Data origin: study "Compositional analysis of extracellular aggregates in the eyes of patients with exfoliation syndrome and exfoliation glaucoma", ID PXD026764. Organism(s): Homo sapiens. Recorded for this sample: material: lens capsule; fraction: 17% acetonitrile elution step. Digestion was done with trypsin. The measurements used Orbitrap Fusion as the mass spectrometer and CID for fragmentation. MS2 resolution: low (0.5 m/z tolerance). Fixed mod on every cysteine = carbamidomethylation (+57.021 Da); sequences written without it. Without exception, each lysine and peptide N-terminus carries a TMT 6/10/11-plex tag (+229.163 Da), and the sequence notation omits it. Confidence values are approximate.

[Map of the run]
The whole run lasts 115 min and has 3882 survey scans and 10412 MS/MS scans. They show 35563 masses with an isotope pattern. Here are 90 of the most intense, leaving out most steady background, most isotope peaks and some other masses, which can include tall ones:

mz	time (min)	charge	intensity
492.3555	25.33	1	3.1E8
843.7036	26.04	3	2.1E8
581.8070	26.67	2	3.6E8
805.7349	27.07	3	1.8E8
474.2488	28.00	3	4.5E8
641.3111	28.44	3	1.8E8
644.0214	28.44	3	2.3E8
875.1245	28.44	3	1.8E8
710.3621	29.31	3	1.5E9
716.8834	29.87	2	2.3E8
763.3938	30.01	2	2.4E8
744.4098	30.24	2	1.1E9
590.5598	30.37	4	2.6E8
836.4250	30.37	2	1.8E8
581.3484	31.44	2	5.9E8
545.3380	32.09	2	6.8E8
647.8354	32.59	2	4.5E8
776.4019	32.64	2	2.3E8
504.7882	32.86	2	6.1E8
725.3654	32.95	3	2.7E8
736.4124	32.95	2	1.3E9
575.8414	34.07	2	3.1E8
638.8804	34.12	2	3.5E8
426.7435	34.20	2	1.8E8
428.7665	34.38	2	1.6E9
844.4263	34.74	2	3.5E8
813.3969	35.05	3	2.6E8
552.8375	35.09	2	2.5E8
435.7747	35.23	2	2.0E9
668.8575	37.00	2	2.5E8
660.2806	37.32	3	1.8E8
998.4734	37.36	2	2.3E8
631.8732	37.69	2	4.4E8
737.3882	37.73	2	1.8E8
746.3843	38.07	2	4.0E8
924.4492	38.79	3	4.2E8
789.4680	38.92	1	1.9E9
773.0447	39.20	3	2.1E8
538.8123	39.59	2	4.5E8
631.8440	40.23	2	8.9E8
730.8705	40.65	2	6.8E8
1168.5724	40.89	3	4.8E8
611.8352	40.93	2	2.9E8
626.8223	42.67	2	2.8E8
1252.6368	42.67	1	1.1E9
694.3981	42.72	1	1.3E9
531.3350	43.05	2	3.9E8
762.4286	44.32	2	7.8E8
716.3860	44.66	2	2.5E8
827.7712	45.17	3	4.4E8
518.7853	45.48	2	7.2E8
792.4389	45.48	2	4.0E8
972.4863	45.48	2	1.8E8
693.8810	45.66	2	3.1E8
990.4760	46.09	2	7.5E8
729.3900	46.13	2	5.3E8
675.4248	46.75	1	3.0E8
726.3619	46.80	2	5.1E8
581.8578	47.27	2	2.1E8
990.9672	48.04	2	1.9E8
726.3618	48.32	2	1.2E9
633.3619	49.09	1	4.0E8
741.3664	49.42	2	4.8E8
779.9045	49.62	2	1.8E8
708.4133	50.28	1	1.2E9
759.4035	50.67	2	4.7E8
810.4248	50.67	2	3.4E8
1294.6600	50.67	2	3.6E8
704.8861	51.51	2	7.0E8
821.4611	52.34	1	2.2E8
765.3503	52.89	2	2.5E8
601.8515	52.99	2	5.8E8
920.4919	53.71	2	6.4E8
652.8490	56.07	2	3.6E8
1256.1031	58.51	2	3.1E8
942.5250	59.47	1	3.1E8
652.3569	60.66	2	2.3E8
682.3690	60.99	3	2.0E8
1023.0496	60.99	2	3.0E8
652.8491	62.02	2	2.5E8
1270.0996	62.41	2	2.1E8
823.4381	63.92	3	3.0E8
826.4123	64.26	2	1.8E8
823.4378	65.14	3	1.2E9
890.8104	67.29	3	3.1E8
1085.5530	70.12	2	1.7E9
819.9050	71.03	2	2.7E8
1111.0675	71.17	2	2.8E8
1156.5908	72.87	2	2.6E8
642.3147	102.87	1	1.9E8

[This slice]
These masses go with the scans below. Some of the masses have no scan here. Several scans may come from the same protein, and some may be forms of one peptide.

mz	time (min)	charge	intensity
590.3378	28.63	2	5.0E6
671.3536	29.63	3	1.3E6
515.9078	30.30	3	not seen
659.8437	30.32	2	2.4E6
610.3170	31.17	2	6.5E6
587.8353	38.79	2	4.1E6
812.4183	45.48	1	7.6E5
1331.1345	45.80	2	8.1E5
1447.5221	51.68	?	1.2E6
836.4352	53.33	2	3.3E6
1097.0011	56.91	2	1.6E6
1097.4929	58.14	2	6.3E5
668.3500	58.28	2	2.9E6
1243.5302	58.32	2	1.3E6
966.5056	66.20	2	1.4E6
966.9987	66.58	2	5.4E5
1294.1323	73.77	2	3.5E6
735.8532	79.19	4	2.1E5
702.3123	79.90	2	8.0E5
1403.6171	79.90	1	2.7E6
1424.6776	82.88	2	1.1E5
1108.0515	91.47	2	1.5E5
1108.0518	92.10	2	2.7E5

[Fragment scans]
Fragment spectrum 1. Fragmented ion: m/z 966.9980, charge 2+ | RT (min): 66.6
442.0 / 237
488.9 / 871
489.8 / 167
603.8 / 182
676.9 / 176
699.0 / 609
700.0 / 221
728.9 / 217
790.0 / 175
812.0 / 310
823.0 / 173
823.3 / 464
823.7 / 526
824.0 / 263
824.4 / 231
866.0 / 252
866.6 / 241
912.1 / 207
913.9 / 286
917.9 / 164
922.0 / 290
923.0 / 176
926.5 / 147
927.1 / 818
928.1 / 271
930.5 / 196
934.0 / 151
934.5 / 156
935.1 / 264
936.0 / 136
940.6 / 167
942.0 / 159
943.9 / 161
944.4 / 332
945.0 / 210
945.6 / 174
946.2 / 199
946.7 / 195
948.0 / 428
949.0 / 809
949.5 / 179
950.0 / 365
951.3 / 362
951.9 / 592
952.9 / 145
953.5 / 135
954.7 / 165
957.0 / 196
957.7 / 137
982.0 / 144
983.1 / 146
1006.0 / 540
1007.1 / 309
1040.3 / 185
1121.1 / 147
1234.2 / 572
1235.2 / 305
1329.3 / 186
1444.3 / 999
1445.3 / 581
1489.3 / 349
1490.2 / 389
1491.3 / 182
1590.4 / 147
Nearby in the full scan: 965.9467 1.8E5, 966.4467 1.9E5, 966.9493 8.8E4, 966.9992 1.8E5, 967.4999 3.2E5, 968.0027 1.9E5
Peak annotations: y4 = 488.9 | y5 = 603.8 | y8 = 1006.0 | y9 = 1121.1 | y10 = 1234.2 | y13 = 1590.4 | b4 = 699.0 | b5 = 812.0 | b6 = 927.1 | b7 = 1040.3 | b9 = 1329.3 | b10 = 1444.3 | y4 M+1 = 489.8 | b4 M+1 = 700.0 | b6 M+1 = 928.1 | y8 M+1 = 1007.1 | y10 M+1 = 1235.2 | b10 M+1 = 1445.3
Plausible peptides:
- IIQDIDLCEN[Deamidated]SVQR (very likely)
- IIQDIDLCENSVQ[Deamidated]R (long shot)

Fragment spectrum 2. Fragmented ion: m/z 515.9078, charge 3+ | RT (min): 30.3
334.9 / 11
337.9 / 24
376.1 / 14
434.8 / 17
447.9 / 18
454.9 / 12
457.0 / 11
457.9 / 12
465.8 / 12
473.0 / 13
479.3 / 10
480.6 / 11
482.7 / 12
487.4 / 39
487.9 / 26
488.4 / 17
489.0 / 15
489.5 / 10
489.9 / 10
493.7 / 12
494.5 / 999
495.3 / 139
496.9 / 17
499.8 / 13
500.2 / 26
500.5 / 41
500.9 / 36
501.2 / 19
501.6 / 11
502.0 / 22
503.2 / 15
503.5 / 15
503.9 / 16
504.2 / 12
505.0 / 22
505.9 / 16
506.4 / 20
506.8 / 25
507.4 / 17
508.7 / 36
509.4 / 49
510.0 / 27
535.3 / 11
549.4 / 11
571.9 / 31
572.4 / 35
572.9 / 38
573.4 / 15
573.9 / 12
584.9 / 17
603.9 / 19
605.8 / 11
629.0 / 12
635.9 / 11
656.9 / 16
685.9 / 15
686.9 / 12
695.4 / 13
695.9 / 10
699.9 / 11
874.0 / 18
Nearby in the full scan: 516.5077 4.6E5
Peak annotations: y8++ = 487.4 | b3 = 571.9
Plausible peptides:
- LNN[Deamidated]GGCDHICR (toss-up)
- LN[Deamidated]NGGCDHICR (long shot)

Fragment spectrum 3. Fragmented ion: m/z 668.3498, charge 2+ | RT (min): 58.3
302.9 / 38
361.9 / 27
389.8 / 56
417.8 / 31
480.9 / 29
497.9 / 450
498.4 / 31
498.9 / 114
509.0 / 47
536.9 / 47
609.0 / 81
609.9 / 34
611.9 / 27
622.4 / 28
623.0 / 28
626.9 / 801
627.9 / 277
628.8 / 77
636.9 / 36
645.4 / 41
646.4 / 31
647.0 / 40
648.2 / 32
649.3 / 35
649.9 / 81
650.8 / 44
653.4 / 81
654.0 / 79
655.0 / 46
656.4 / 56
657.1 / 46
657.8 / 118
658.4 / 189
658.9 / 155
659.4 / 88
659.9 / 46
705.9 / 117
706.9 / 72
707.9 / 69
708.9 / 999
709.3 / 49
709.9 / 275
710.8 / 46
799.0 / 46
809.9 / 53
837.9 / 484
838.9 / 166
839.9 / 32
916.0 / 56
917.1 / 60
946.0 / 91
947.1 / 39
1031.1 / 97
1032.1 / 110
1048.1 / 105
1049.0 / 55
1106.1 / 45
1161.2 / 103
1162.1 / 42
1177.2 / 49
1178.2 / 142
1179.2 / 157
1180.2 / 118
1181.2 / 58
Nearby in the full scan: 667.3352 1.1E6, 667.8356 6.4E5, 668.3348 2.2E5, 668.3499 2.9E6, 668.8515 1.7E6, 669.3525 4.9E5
Peak annotations: y4 = 497.9 | y5 = 626.9 | y7 = 799.0 | y8 = 946.0 | b1 = 389.8 | b2 = 536.9 | b4 = 708.9 | b5 = 837.9 | b7 = 1048.1 | b8 = 1161.2 | y4-NH3 = 480.9 | y5-H2O = 609.0 | b6-H2O = 917.1 | a1 = 361.9 | a2 = 509.0 | precursor-H2O++ = 658.9 | y5 M+1 = 627.9 | b5 M+1 = 838.9 | y8 M+1 = 947.1 | b7 M+1 = 1049.0 | b8 M+1 = 1162.1
Plausible peptides:
- CFGDEPLLR (very likely)

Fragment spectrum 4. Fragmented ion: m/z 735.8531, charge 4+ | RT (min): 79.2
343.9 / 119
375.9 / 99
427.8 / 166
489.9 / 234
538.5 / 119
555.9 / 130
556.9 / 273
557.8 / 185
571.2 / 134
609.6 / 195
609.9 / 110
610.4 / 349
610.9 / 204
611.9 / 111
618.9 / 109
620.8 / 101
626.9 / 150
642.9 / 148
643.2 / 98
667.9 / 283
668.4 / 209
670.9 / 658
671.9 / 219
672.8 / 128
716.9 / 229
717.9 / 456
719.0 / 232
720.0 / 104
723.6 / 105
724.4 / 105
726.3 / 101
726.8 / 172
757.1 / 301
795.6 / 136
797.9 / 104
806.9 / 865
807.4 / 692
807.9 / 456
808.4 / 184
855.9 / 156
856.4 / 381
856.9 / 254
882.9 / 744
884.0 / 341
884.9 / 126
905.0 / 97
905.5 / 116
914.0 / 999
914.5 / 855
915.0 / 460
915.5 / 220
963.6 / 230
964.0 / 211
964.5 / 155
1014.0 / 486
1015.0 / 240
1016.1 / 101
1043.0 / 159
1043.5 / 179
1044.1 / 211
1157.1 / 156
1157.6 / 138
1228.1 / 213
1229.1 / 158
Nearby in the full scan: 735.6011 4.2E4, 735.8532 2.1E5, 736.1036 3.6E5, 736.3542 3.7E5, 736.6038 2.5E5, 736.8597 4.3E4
Peak annotations: y1 = 375.9 | y2 = 489.9 | y3 = 626.9 | y11++ = 806.9 | y11+++ = 538.5 | y12++ = 856.9 | y13++ = 914.0 | y14++ = 963.6 | y17+++ = 757.1 | y18+++ = 795.6 | b1 = 343.9 | b3 = 555.9 | b4 = 670.9 | b6 = 882.9 | b7 = 1014.0 | b9 = 1228.1 | b16++ = 1043.5 | b18++ = 1157.1 | y13+++ or y3-NH3 = 609.9 | y14+++ or a4 = 642.9 | b4 M+1 = 671.9 | b6 M+1 = 884.0 | b7 M+1 = 1015.0 | b9 M+1 = 1229.1
Plausible peptides:
- NPDDPDMVDVFMDHLDIDHNK (near certain)

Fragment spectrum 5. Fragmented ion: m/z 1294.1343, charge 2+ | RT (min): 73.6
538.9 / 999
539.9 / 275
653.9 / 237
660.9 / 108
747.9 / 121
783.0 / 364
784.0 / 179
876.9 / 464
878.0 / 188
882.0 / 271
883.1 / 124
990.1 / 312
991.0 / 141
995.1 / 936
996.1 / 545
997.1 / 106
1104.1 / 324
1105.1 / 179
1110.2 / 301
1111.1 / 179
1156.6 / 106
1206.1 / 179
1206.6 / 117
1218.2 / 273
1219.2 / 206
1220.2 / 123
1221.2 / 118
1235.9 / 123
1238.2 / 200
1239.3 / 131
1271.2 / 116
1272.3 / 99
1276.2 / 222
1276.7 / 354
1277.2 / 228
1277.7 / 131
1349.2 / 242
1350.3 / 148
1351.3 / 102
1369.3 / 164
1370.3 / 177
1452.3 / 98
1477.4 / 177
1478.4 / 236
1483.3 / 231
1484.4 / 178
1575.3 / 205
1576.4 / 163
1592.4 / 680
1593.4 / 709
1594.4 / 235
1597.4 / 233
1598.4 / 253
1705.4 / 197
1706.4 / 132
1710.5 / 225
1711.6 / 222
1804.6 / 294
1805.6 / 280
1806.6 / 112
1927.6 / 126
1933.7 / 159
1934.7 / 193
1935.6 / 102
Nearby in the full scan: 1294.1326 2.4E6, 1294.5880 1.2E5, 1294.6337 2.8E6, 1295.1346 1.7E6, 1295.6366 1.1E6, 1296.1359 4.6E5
Peak annotations: y2 = 538.9 | y3 = 653.9 | y4 = 783.0 | y5 = 882.0 | y6 = 995.1 | y7 = 1110.2 | y8 = 1238.2 | y9 = 1369.3 | y10 = 1483.3 | y11 = 1597.4 | y12 = 1710.5 | b4 = 660.9 | b5 = 747.9 | b6 = 876.9 | b7 = 990.1 | b8 = 1104.1 | b9 = 1218.2 | b10 = 1349.2 | b11 = 1477.4 | b12 = 1592.4 | b13 = 1705.4 | b14 = 1804.6 | b15 = 1933.7 | b12-NH3 = 1575.3 | y2 M+1 = 539.9 | y4 M+1 = 784.0 | b6 M+1 = 878.0 | y5 M+1 = 883.1 | b7 M+1 = 991.0 | y6 M+1 = 996.1 | b8 M+1 = 1105.1 | y7 M+1 = 1111.1 | b9 M+1 = 1219.2 | y8 M+1 = 1239.3 | b10 M+1 = 1350.3 | y10 M+1 = 1484.4 | b12-NH3 M+1 = 1576.4 | b12 M+1 = 1593.4 | y11 M+1 = 1598.4 | b13 M+1 = 1706.4 | y12 M+1 = 1711.6 | b14 M+1 = 1805.6 | b15 M+1 = 1934.7
Plausible peptides:
- TSQN[Deamidated]SELNNMQDLVEDYK (toss-up)
- TSQ[Deamidated]NSELNNMQDLVEDYK (long shot)

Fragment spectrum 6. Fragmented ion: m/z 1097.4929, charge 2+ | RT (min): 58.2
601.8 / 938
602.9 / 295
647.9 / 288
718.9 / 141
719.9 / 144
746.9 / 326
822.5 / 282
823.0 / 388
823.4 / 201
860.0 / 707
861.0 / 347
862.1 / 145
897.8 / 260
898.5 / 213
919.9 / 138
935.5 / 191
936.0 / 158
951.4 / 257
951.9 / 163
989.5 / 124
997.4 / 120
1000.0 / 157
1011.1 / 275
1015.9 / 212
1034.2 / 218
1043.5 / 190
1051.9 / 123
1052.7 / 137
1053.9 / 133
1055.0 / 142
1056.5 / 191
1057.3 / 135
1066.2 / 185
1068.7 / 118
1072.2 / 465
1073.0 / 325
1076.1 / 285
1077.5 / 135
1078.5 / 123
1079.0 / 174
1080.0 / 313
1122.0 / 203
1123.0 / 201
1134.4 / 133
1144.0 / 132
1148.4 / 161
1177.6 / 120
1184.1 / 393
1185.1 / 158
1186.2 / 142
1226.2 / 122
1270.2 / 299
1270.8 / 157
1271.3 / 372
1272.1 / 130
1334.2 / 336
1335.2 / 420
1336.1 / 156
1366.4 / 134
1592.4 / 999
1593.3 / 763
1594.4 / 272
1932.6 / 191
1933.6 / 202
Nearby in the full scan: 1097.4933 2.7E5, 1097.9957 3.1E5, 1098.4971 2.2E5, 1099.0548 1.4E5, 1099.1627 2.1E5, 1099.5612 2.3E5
Peak annotations: no assignments
Plausible peptides: no reliable match

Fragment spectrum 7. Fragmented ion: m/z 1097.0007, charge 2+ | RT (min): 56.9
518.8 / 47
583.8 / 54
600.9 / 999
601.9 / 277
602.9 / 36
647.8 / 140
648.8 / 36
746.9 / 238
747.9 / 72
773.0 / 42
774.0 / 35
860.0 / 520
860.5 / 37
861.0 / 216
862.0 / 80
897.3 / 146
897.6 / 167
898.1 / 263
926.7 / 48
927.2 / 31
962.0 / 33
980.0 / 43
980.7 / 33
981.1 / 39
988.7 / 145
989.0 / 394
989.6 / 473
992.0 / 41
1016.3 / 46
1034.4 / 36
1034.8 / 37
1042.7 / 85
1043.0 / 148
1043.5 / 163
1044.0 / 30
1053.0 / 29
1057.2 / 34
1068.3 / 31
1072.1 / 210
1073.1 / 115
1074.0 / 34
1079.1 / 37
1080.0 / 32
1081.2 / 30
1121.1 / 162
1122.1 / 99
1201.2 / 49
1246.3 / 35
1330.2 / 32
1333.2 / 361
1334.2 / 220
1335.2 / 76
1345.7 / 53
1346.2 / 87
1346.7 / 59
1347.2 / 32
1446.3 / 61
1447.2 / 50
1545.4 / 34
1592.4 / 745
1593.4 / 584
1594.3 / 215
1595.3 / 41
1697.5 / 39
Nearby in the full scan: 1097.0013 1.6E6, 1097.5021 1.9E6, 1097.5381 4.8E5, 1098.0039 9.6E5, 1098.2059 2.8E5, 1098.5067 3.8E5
Peak annotations: y5 = 600.9 | y8 = 992.0 | y9 = 1121.1 | y11 = 1333.2 | y12 = 1446.3 | y13 = 1545.4 | y13++ = 773.0 | b2 = 518.8 | b3 = 647.8 | b4 = 746.9 | b5 = 860.0 | b7 = 1072.1 | b8 = 1201.2 | b9 = 1330.2 | b11 = 1592.4 | y5-NH3 = 583.8 | y5 M+1 = 601.9 | b3 M+1 = 648.8 | b4 M+1 = 747.9 | b7 M+1 = 1073.1 | y9 M+1 = 1122.1 | y11 M+1 = 1334.2 | y12 M+1 = 1447.2 | b11 M+1 = 1593.4
Plausible peptides:
- CEEVIPDEEFDPQNSR (very likely)

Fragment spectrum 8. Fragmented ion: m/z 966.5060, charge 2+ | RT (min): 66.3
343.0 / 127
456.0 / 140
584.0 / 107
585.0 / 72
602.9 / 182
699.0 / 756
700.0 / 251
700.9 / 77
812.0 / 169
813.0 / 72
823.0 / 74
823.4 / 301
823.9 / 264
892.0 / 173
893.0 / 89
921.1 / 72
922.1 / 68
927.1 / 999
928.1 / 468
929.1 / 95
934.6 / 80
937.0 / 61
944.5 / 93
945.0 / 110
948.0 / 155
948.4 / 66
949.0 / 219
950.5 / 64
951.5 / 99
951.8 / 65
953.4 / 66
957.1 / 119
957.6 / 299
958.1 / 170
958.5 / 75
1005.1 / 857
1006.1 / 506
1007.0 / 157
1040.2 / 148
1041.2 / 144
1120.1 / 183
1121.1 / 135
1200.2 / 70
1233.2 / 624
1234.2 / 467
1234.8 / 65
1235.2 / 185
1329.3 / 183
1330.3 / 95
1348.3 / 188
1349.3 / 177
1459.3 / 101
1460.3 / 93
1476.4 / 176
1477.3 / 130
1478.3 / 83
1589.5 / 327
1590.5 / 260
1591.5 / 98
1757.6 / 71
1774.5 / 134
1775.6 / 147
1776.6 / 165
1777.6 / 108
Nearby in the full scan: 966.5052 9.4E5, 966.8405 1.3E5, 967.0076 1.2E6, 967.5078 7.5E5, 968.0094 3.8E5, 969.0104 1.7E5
Against scan 1, the neutral mass is about 0.98 Da lighter. Recurring here: that scan's b4, b5, b6, b7 and b9.
Peak annotations: y5 = 602.9 | y7 = 892.0 | y8 = 1005.1 | y9 = 1120.1 | y10 = 1233.2 | y11 = 1348.3 | y12 = 1476.4 | y13 = 1589.5 | b1 = 343.0 | b2 = 456.0 | b3 = 584.0 | b4 = 699.0 | b5 = 812.0 | b6 = 927.1 | b7 = 1040.2 | b8 = 1200.2 | b9 = 1329.3 | b13 = 1757.6 | y12-NH3 = 1459.3 | precursor-H2O++ = 957.1 | b4 M+1 = 700.0 | b5 M+1 = 813.0 | y7 M+1 = 893.0 | b6 M+1 = 928.1 | y8 M+1 = 1006.1 | y9 M+1 = 1121.1 | y10 M+1 = 1234.2 | b9 M+1 = 1330.3 | y11 M+1 = 1349.3 | y12-NH3 M+1 = 1460.3 | y12 M+1 = 1477.3 | y13 M+1 = 1590.5
Plausible peptides:
- IIQDIDLCENSVQR (near certain)

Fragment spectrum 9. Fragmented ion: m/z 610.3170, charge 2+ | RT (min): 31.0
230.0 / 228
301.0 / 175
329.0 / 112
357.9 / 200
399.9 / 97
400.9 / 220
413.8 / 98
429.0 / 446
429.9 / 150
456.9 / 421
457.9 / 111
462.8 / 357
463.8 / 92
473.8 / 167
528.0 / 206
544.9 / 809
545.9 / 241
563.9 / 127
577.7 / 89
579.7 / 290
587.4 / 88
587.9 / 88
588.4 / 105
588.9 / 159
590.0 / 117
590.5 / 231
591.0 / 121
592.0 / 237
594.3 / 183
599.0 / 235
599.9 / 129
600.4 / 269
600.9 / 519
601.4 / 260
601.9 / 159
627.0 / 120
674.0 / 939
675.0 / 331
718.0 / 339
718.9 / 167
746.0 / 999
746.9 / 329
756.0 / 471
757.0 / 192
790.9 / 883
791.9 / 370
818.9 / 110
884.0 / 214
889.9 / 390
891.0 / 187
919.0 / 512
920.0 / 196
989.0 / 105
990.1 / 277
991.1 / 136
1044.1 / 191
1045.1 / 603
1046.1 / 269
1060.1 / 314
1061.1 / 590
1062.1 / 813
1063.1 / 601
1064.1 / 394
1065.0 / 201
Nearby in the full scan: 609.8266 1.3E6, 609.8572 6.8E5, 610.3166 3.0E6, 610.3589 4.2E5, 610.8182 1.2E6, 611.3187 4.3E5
Peak annotations: no assignments
Plausible peptides: unidentified

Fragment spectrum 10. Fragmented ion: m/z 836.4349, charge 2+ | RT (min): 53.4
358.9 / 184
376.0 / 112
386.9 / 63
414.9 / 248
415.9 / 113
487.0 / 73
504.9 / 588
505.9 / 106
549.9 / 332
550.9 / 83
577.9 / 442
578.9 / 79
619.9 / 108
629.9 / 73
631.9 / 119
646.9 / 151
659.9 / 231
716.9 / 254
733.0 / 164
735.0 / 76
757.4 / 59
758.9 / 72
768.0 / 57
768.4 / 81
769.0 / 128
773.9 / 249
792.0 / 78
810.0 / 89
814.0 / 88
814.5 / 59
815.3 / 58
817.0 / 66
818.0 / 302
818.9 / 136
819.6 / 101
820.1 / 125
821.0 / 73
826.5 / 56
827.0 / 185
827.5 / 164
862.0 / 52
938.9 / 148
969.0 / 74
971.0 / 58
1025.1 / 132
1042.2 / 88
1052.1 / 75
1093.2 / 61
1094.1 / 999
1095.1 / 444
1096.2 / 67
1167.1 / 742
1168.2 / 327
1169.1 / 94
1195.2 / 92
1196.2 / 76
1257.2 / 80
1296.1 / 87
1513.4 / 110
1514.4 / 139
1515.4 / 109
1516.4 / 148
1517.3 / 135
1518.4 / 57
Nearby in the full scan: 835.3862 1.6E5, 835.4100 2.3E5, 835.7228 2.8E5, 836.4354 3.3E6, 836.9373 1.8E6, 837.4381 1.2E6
Peak annotations: no assignments
Plausible peptides: no confident match

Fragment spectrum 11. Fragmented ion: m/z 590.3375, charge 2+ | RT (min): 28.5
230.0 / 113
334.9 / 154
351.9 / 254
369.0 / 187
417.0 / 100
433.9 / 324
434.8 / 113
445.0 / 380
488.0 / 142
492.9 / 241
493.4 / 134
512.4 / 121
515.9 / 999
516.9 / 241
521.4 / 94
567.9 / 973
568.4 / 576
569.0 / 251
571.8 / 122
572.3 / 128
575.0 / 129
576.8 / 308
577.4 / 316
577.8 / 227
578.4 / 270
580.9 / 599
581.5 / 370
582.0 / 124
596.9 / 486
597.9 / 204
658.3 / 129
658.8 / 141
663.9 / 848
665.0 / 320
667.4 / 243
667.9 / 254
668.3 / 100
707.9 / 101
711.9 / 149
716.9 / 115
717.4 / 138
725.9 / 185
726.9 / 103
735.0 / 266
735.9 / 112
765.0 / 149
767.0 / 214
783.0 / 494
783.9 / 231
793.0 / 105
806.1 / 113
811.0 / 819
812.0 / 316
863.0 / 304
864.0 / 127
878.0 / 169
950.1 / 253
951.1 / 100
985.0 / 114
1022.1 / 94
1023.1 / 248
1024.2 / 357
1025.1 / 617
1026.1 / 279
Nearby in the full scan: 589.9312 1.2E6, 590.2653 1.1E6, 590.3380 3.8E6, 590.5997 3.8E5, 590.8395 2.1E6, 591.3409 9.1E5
Peak annotations: y3 = 369.0 | y6 = 663.9 | y7 = 735.0 | y8 = 806.1 | y9 = 863.0 | b3 = 445.0 | b4 = 515.9 | b7 = 811.0 | y3-NH3 = 351.9 | a3 = 417.0 | a4 = 488.0 | precursor-H2O++ = 580.9 | b4 M+1 = 516.9 | y6 M+1 = 665.0 | y7 M+1 = 735.9 | b7 M+1 = 812.0 | y9 M+1 = 864.0
Plausible peptides:
- SGAAPPTPPR (very likely)

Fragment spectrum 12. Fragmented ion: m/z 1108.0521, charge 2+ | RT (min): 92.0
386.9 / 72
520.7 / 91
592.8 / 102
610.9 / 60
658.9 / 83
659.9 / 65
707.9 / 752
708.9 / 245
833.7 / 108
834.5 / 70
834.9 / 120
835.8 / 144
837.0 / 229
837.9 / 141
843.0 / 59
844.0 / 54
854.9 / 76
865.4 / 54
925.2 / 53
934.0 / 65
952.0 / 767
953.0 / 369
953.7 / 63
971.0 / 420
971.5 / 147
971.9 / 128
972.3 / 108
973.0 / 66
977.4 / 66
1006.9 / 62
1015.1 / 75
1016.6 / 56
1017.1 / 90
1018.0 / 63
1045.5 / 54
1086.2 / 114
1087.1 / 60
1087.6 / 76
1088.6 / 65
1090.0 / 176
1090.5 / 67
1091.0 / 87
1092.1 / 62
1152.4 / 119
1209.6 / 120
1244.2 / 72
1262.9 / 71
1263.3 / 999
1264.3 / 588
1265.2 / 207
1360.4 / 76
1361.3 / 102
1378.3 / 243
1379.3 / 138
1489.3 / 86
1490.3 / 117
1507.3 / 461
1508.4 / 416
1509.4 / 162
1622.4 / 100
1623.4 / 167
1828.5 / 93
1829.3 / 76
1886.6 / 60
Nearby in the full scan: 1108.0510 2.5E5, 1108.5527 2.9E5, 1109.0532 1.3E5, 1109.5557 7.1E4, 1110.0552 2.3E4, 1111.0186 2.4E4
Peak annotations: y3 = 386.9 | y7 = 843.0 | y10 = 1263.3 | y11 = 1378.3 | y12 = 1507.3 | y13 = 1622.4 | y15 = 1886.6 | b4 = 707.9 | b5 = 837.0 | b6 = 952.0 | b8 = 1244.2 | b13 = 1828.5 | y11-H2O = 1360.4 | y11-NH3 = 1361.3 | y12-H2O = 1489.3 | y12-NH3 = 1490.3 | b6-H2O = 934.0 | b4 M+1 = 708.9 | b5 M+1 = 837.9 | b6 M+1 = 953.0 | y10 M+1 = 1264.3 | y11 M+1 = 1379.3 | y12 M+1 = 1508.4 | b13 M+1 = 1829.3
Plausible peptides:
- VTYDEDYEQLVEDIVR (near certain)

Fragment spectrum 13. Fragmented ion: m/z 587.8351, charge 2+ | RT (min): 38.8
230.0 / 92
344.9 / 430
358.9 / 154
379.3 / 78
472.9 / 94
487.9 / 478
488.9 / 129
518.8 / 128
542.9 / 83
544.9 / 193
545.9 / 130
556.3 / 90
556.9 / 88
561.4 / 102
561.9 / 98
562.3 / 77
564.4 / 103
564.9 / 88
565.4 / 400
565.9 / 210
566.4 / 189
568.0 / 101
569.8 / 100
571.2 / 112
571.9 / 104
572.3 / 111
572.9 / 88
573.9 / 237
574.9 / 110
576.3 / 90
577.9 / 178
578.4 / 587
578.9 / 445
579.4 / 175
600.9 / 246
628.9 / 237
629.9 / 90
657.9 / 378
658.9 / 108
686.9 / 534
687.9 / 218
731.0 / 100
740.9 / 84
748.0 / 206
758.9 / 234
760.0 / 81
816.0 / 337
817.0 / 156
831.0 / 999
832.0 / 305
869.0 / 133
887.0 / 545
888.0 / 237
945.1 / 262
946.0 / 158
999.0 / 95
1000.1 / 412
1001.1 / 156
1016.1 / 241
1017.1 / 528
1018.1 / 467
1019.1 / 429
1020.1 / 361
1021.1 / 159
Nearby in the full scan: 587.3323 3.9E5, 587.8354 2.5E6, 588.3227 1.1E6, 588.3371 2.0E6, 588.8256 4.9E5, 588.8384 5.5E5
Peak annotations: y5 = 573.9 | y6 = 686.9 | y7 = 816.0 | b1 = 358.9 | b2 = 487.9 | b3 = 600.9 | b4 = 657.9 | b5 = 758.9 | b6 = 887.0 | b7 = 1000.1 | y5-NH3 = 556.9 | b5-H2O = 740.9 | b6-H2O = 869.0 | precursor-H2O++ = 578.4 | b2 M+1 = 488.9 | y5 M+1 = 574.9 | b4 M+1 = 658.9 | y6 M+1 = 687.9 | b5 M+1 = 760.0 | y7 M+1 = 817.0 | b6 M+1 = 888.0 | b7 M+1 = 1001.1
Plausible peptides:
- EELGTQLR (near certain)

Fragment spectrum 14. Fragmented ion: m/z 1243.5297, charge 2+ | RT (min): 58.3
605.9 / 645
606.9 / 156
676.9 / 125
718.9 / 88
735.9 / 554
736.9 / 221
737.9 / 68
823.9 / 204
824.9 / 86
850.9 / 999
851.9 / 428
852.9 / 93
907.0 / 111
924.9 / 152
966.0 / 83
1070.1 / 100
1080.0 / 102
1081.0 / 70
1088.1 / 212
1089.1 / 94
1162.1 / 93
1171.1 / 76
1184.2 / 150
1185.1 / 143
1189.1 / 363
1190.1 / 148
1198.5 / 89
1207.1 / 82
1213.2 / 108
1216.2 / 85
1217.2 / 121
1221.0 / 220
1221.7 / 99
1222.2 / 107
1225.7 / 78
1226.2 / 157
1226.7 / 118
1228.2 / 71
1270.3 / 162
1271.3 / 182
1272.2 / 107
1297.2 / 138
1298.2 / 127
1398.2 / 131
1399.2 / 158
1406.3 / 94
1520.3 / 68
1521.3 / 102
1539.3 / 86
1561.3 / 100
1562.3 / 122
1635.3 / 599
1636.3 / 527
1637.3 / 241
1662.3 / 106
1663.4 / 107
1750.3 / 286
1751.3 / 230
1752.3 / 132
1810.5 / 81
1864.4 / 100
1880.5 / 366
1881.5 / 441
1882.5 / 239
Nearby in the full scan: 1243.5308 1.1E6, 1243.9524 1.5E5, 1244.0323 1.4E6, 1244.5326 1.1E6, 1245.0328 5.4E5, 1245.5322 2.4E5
Peak annotations: y6 = 735.9 | y7 = 850.9 | y8 = 966.0 | y10 = 1080.0 | y12 = 1297.2 | y13 = 1398.2 | y14 = 1561.3 | y15 = 1662.3 | y17 = 1880.5 | b3 = 605.9 | b4 = 676.9 | b5 = 823.9 | b6 = 924.9 | b7 = 1088.1 | b8 = 1189.1 | b10 = 1406.3 | b12 = 1520.3 | b13 = 1635.3 | b14 = 1750.3 | b15 = 1864.4 | y6-NH3 = 718.9 | b6-H2O = 907.0 | b7-H2O = 1070.1 | b8-H2O = 1171.1 | b9-H2O = 1228.2 | b3 M+1 = 606.9 | y6 M+1 = 736.9 | b5 M+1 = 824.9 | y7 M+1 = 851.9 | y10 M+1 = 1081.0 | b7 M+1 = 1089.1 | b8 M+1 = 1190.1 | y12 M+1 = 1298.2 | b13 M+1 = 1636.3 | y15 M+1 = 1663.4 | b14 M+1 = 1751.3 | y17 M+1 = 1881.5
Plausible peptides:
- TCDAFTYTGCGGN[Deamidated]DNNFVSR (very likely)

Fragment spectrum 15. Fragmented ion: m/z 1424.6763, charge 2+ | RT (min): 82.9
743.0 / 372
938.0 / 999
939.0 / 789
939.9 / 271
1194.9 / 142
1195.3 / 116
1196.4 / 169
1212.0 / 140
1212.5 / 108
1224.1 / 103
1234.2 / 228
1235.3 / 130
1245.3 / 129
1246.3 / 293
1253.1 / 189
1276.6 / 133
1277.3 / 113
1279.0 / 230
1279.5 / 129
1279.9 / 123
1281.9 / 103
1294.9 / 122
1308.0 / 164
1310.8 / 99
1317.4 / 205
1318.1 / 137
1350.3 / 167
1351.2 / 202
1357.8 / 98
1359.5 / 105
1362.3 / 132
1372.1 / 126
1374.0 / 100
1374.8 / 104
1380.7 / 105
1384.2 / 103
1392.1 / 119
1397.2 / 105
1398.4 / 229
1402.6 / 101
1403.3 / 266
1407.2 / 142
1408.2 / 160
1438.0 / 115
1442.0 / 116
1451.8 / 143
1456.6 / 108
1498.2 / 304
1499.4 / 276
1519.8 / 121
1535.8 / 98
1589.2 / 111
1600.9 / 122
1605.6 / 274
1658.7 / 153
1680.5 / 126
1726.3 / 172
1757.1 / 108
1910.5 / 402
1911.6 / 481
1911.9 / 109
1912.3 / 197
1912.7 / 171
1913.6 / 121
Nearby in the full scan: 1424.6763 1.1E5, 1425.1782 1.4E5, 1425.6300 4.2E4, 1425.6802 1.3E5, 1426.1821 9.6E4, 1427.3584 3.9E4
Peak annotations: y7 = 938.0 | y10 = 1253.1 | y11 = 1350.3 | b5 = 743.0 | b9 = 1234.2 | b10 = 1397.2 | b11 = 1498.2 | b15 = 1910.5 | b9 M+1 = 1235.3 | b11 M+1 = 1499.4 | b15 M+1 = 1911.6
Plausible peptides:
- DALVDFSEQYTPEADPYFIQDR (toss-up)

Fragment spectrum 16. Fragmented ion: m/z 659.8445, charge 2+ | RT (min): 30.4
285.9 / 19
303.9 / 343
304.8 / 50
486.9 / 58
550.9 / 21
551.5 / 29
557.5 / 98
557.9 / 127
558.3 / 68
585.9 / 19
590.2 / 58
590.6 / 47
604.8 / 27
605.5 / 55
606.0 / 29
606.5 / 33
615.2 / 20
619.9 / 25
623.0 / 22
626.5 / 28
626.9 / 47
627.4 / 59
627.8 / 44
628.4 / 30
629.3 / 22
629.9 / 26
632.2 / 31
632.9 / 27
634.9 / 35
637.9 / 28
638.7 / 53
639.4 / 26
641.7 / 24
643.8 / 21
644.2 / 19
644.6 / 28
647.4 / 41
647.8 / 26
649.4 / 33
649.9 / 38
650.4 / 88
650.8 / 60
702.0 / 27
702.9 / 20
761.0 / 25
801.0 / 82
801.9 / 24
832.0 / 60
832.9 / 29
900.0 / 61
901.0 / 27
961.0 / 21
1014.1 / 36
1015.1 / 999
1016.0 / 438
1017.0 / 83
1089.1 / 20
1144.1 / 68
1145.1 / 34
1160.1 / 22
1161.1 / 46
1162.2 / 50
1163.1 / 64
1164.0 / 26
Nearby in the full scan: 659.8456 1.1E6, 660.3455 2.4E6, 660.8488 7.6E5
Peak annotations: y2 = 303.9 | y7 = 761.0 | y8 = 832.0 | y9 = 961.0 | b3 = 486.9 | b4 = 557.9 | b6 = 702.0 | b7 = 801.0 | b8 = 900.0 | b9 = 1015.1 | b10 = 1144.1 | y10-H2O = 1014.1 | precursor-H2O++ = 650.4 | b7 M+1 = 801.9 | y8 M+1 = 832.9 | b8 M+1 = 901.0 | b9 M+1 = 1016.0 | b10 M+1 = 1145.1
Plausible peptides:
- GAEAGSVVDER (near certain)

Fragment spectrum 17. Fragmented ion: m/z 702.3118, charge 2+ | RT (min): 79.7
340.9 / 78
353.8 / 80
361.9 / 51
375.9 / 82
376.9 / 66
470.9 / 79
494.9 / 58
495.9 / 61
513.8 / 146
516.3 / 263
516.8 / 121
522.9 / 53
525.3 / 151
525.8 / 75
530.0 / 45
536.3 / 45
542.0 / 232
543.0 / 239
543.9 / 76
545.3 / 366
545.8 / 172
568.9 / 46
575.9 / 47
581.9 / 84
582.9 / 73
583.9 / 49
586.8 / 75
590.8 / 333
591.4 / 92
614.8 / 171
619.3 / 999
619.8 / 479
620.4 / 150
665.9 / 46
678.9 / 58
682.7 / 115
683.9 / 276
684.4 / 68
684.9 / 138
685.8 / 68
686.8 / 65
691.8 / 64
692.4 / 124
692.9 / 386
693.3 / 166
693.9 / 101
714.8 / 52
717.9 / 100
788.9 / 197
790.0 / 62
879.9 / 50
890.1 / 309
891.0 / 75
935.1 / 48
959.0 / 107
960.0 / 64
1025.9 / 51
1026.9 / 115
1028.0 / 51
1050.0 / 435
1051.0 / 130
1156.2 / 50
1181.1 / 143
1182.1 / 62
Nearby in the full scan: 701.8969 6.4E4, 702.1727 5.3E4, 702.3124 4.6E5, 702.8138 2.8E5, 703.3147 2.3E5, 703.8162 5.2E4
Peak annotations: y3 = 353.8 | y4 = 513.8 | y5 = 614.8 | y9 = 1026.9 | b4 = 717.9 | b5 = 788.9 | b6 = 890.1 | b7 = 1050.0 | b8 = 1181.1 | y4-H2O = 495.9 | precursor-H2O++ = 692.9 | b5 M+1 = 790.0 | b6 M+1 = 891.0 | y9 M+1 = 1028.0 | b7 M+1 = 1051.0 | b8 M+1 = 1182.1
Plausible peptides:
- FPDEATCMGF (near certain)

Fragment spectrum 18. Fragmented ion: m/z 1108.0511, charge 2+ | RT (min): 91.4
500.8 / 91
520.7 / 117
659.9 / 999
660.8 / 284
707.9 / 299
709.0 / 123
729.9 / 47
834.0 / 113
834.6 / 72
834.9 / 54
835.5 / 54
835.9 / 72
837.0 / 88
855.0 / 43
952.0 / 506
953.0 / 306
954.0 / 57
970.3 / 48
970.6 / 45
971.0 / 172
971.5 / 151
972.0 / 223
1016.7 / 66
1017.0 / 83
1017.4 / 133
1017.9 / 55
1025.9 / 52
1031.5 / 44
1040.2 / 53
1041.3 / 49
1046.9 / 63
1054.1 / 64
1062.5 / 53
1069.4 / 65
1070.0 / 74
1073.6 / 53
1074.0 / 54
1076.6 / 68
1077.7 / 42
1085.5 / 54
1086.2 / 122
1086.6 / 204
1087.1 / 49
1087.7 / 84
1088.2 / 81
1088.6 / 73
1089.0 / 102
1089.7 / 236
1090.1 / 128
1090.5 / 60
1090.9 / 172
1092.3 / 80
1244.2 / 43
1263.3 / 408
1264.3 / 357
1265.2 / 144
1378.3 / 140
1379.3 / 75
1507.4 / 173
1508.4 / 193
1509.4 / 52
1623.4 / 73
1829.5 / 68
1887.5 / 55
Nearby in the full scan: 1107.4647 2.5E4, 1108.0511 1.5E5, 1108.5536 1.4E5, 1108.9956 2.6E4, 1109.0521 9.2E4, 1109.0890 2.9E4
Peak annotations: no assignments
Plausible peptides: unassigned

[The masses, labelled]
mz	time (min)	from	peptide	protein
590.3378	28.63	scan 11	SGAAPPTPPR	LTBP2
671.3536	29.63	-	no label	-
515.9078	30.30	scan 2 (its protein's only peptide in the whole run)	LNN[Deamidated]GGCDHICR (only a guess)	SCUBE3, if the peptide is right (rests on one peptide)
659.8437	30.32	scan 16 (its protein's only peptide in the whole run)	GAEAGSVVDER	FKRP (rests on one peptide)
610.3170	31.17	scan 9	no label	-
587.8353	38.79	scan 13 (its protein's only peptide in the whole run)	EELGTQLR	DIPK1B (rests on one peptide)
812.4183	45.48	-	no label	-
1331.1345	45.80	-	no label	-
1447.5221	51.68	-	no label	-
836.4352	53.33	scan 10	no label	-
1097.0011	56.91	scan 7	CEEVIPDEEFDPQNSR	LTBP2
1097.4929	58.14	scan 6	no label	-
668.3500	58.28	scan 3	CFGDEPLLR	GAL3ST3
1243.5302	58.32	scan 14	TCDAFTYTGCGGN[Deamidated]DNNFVSR	TFPI2
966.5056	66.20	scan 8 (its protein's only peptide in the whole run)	IIQDIDLCENSVQR	TNFRSF11B (rests on one peptide)
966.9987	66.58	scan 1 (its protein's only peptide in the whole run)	IIQDIDLCEN[Deamidated]SVQR (site uncertain)	TNFRSF11B (rests on one peptide)
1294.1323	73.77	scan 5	TSQN[Deamidated]SELNNMQDLVEDYK (site uncertain)	KRT2 (or a close relative), a contaminant
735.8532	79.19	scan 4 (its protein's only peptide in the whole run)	NPDDPDMVDVFMDHLDIDHNK	FLG, a contaminant (rests on one peptide)
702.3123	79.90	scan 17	FPDEATCMGF	TFPI2
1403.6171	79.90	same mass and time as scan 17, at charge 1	FPDEATCMGF	TFPI2
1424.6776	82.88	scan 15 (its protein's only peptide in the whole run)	DALVDFSEQYTPEADPYFIQDR (only a guess)	LTBP1, if the peptide is right (rests on one peptide)
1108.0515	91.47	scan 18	no label	-
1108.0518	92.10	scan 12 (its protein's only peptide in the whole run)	VTYDEDYEQLVEDIVR	SCUBE3 (rests on one peptide)

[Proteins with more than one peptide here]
- Scans 7 and 11: 2 peptides of Latent-transforming growth factor beta-binding protein 2 (LTBP2, Q14767). These scans cover residues 151-160 and 218-233 of its 1821 residues.
- Scans 14 and 17: 2 peptides of Tissue factor pathway inhibitor 2 (TFPI2, P48307). These scans cover residues 139-148 and 182-201 of its 235 residues.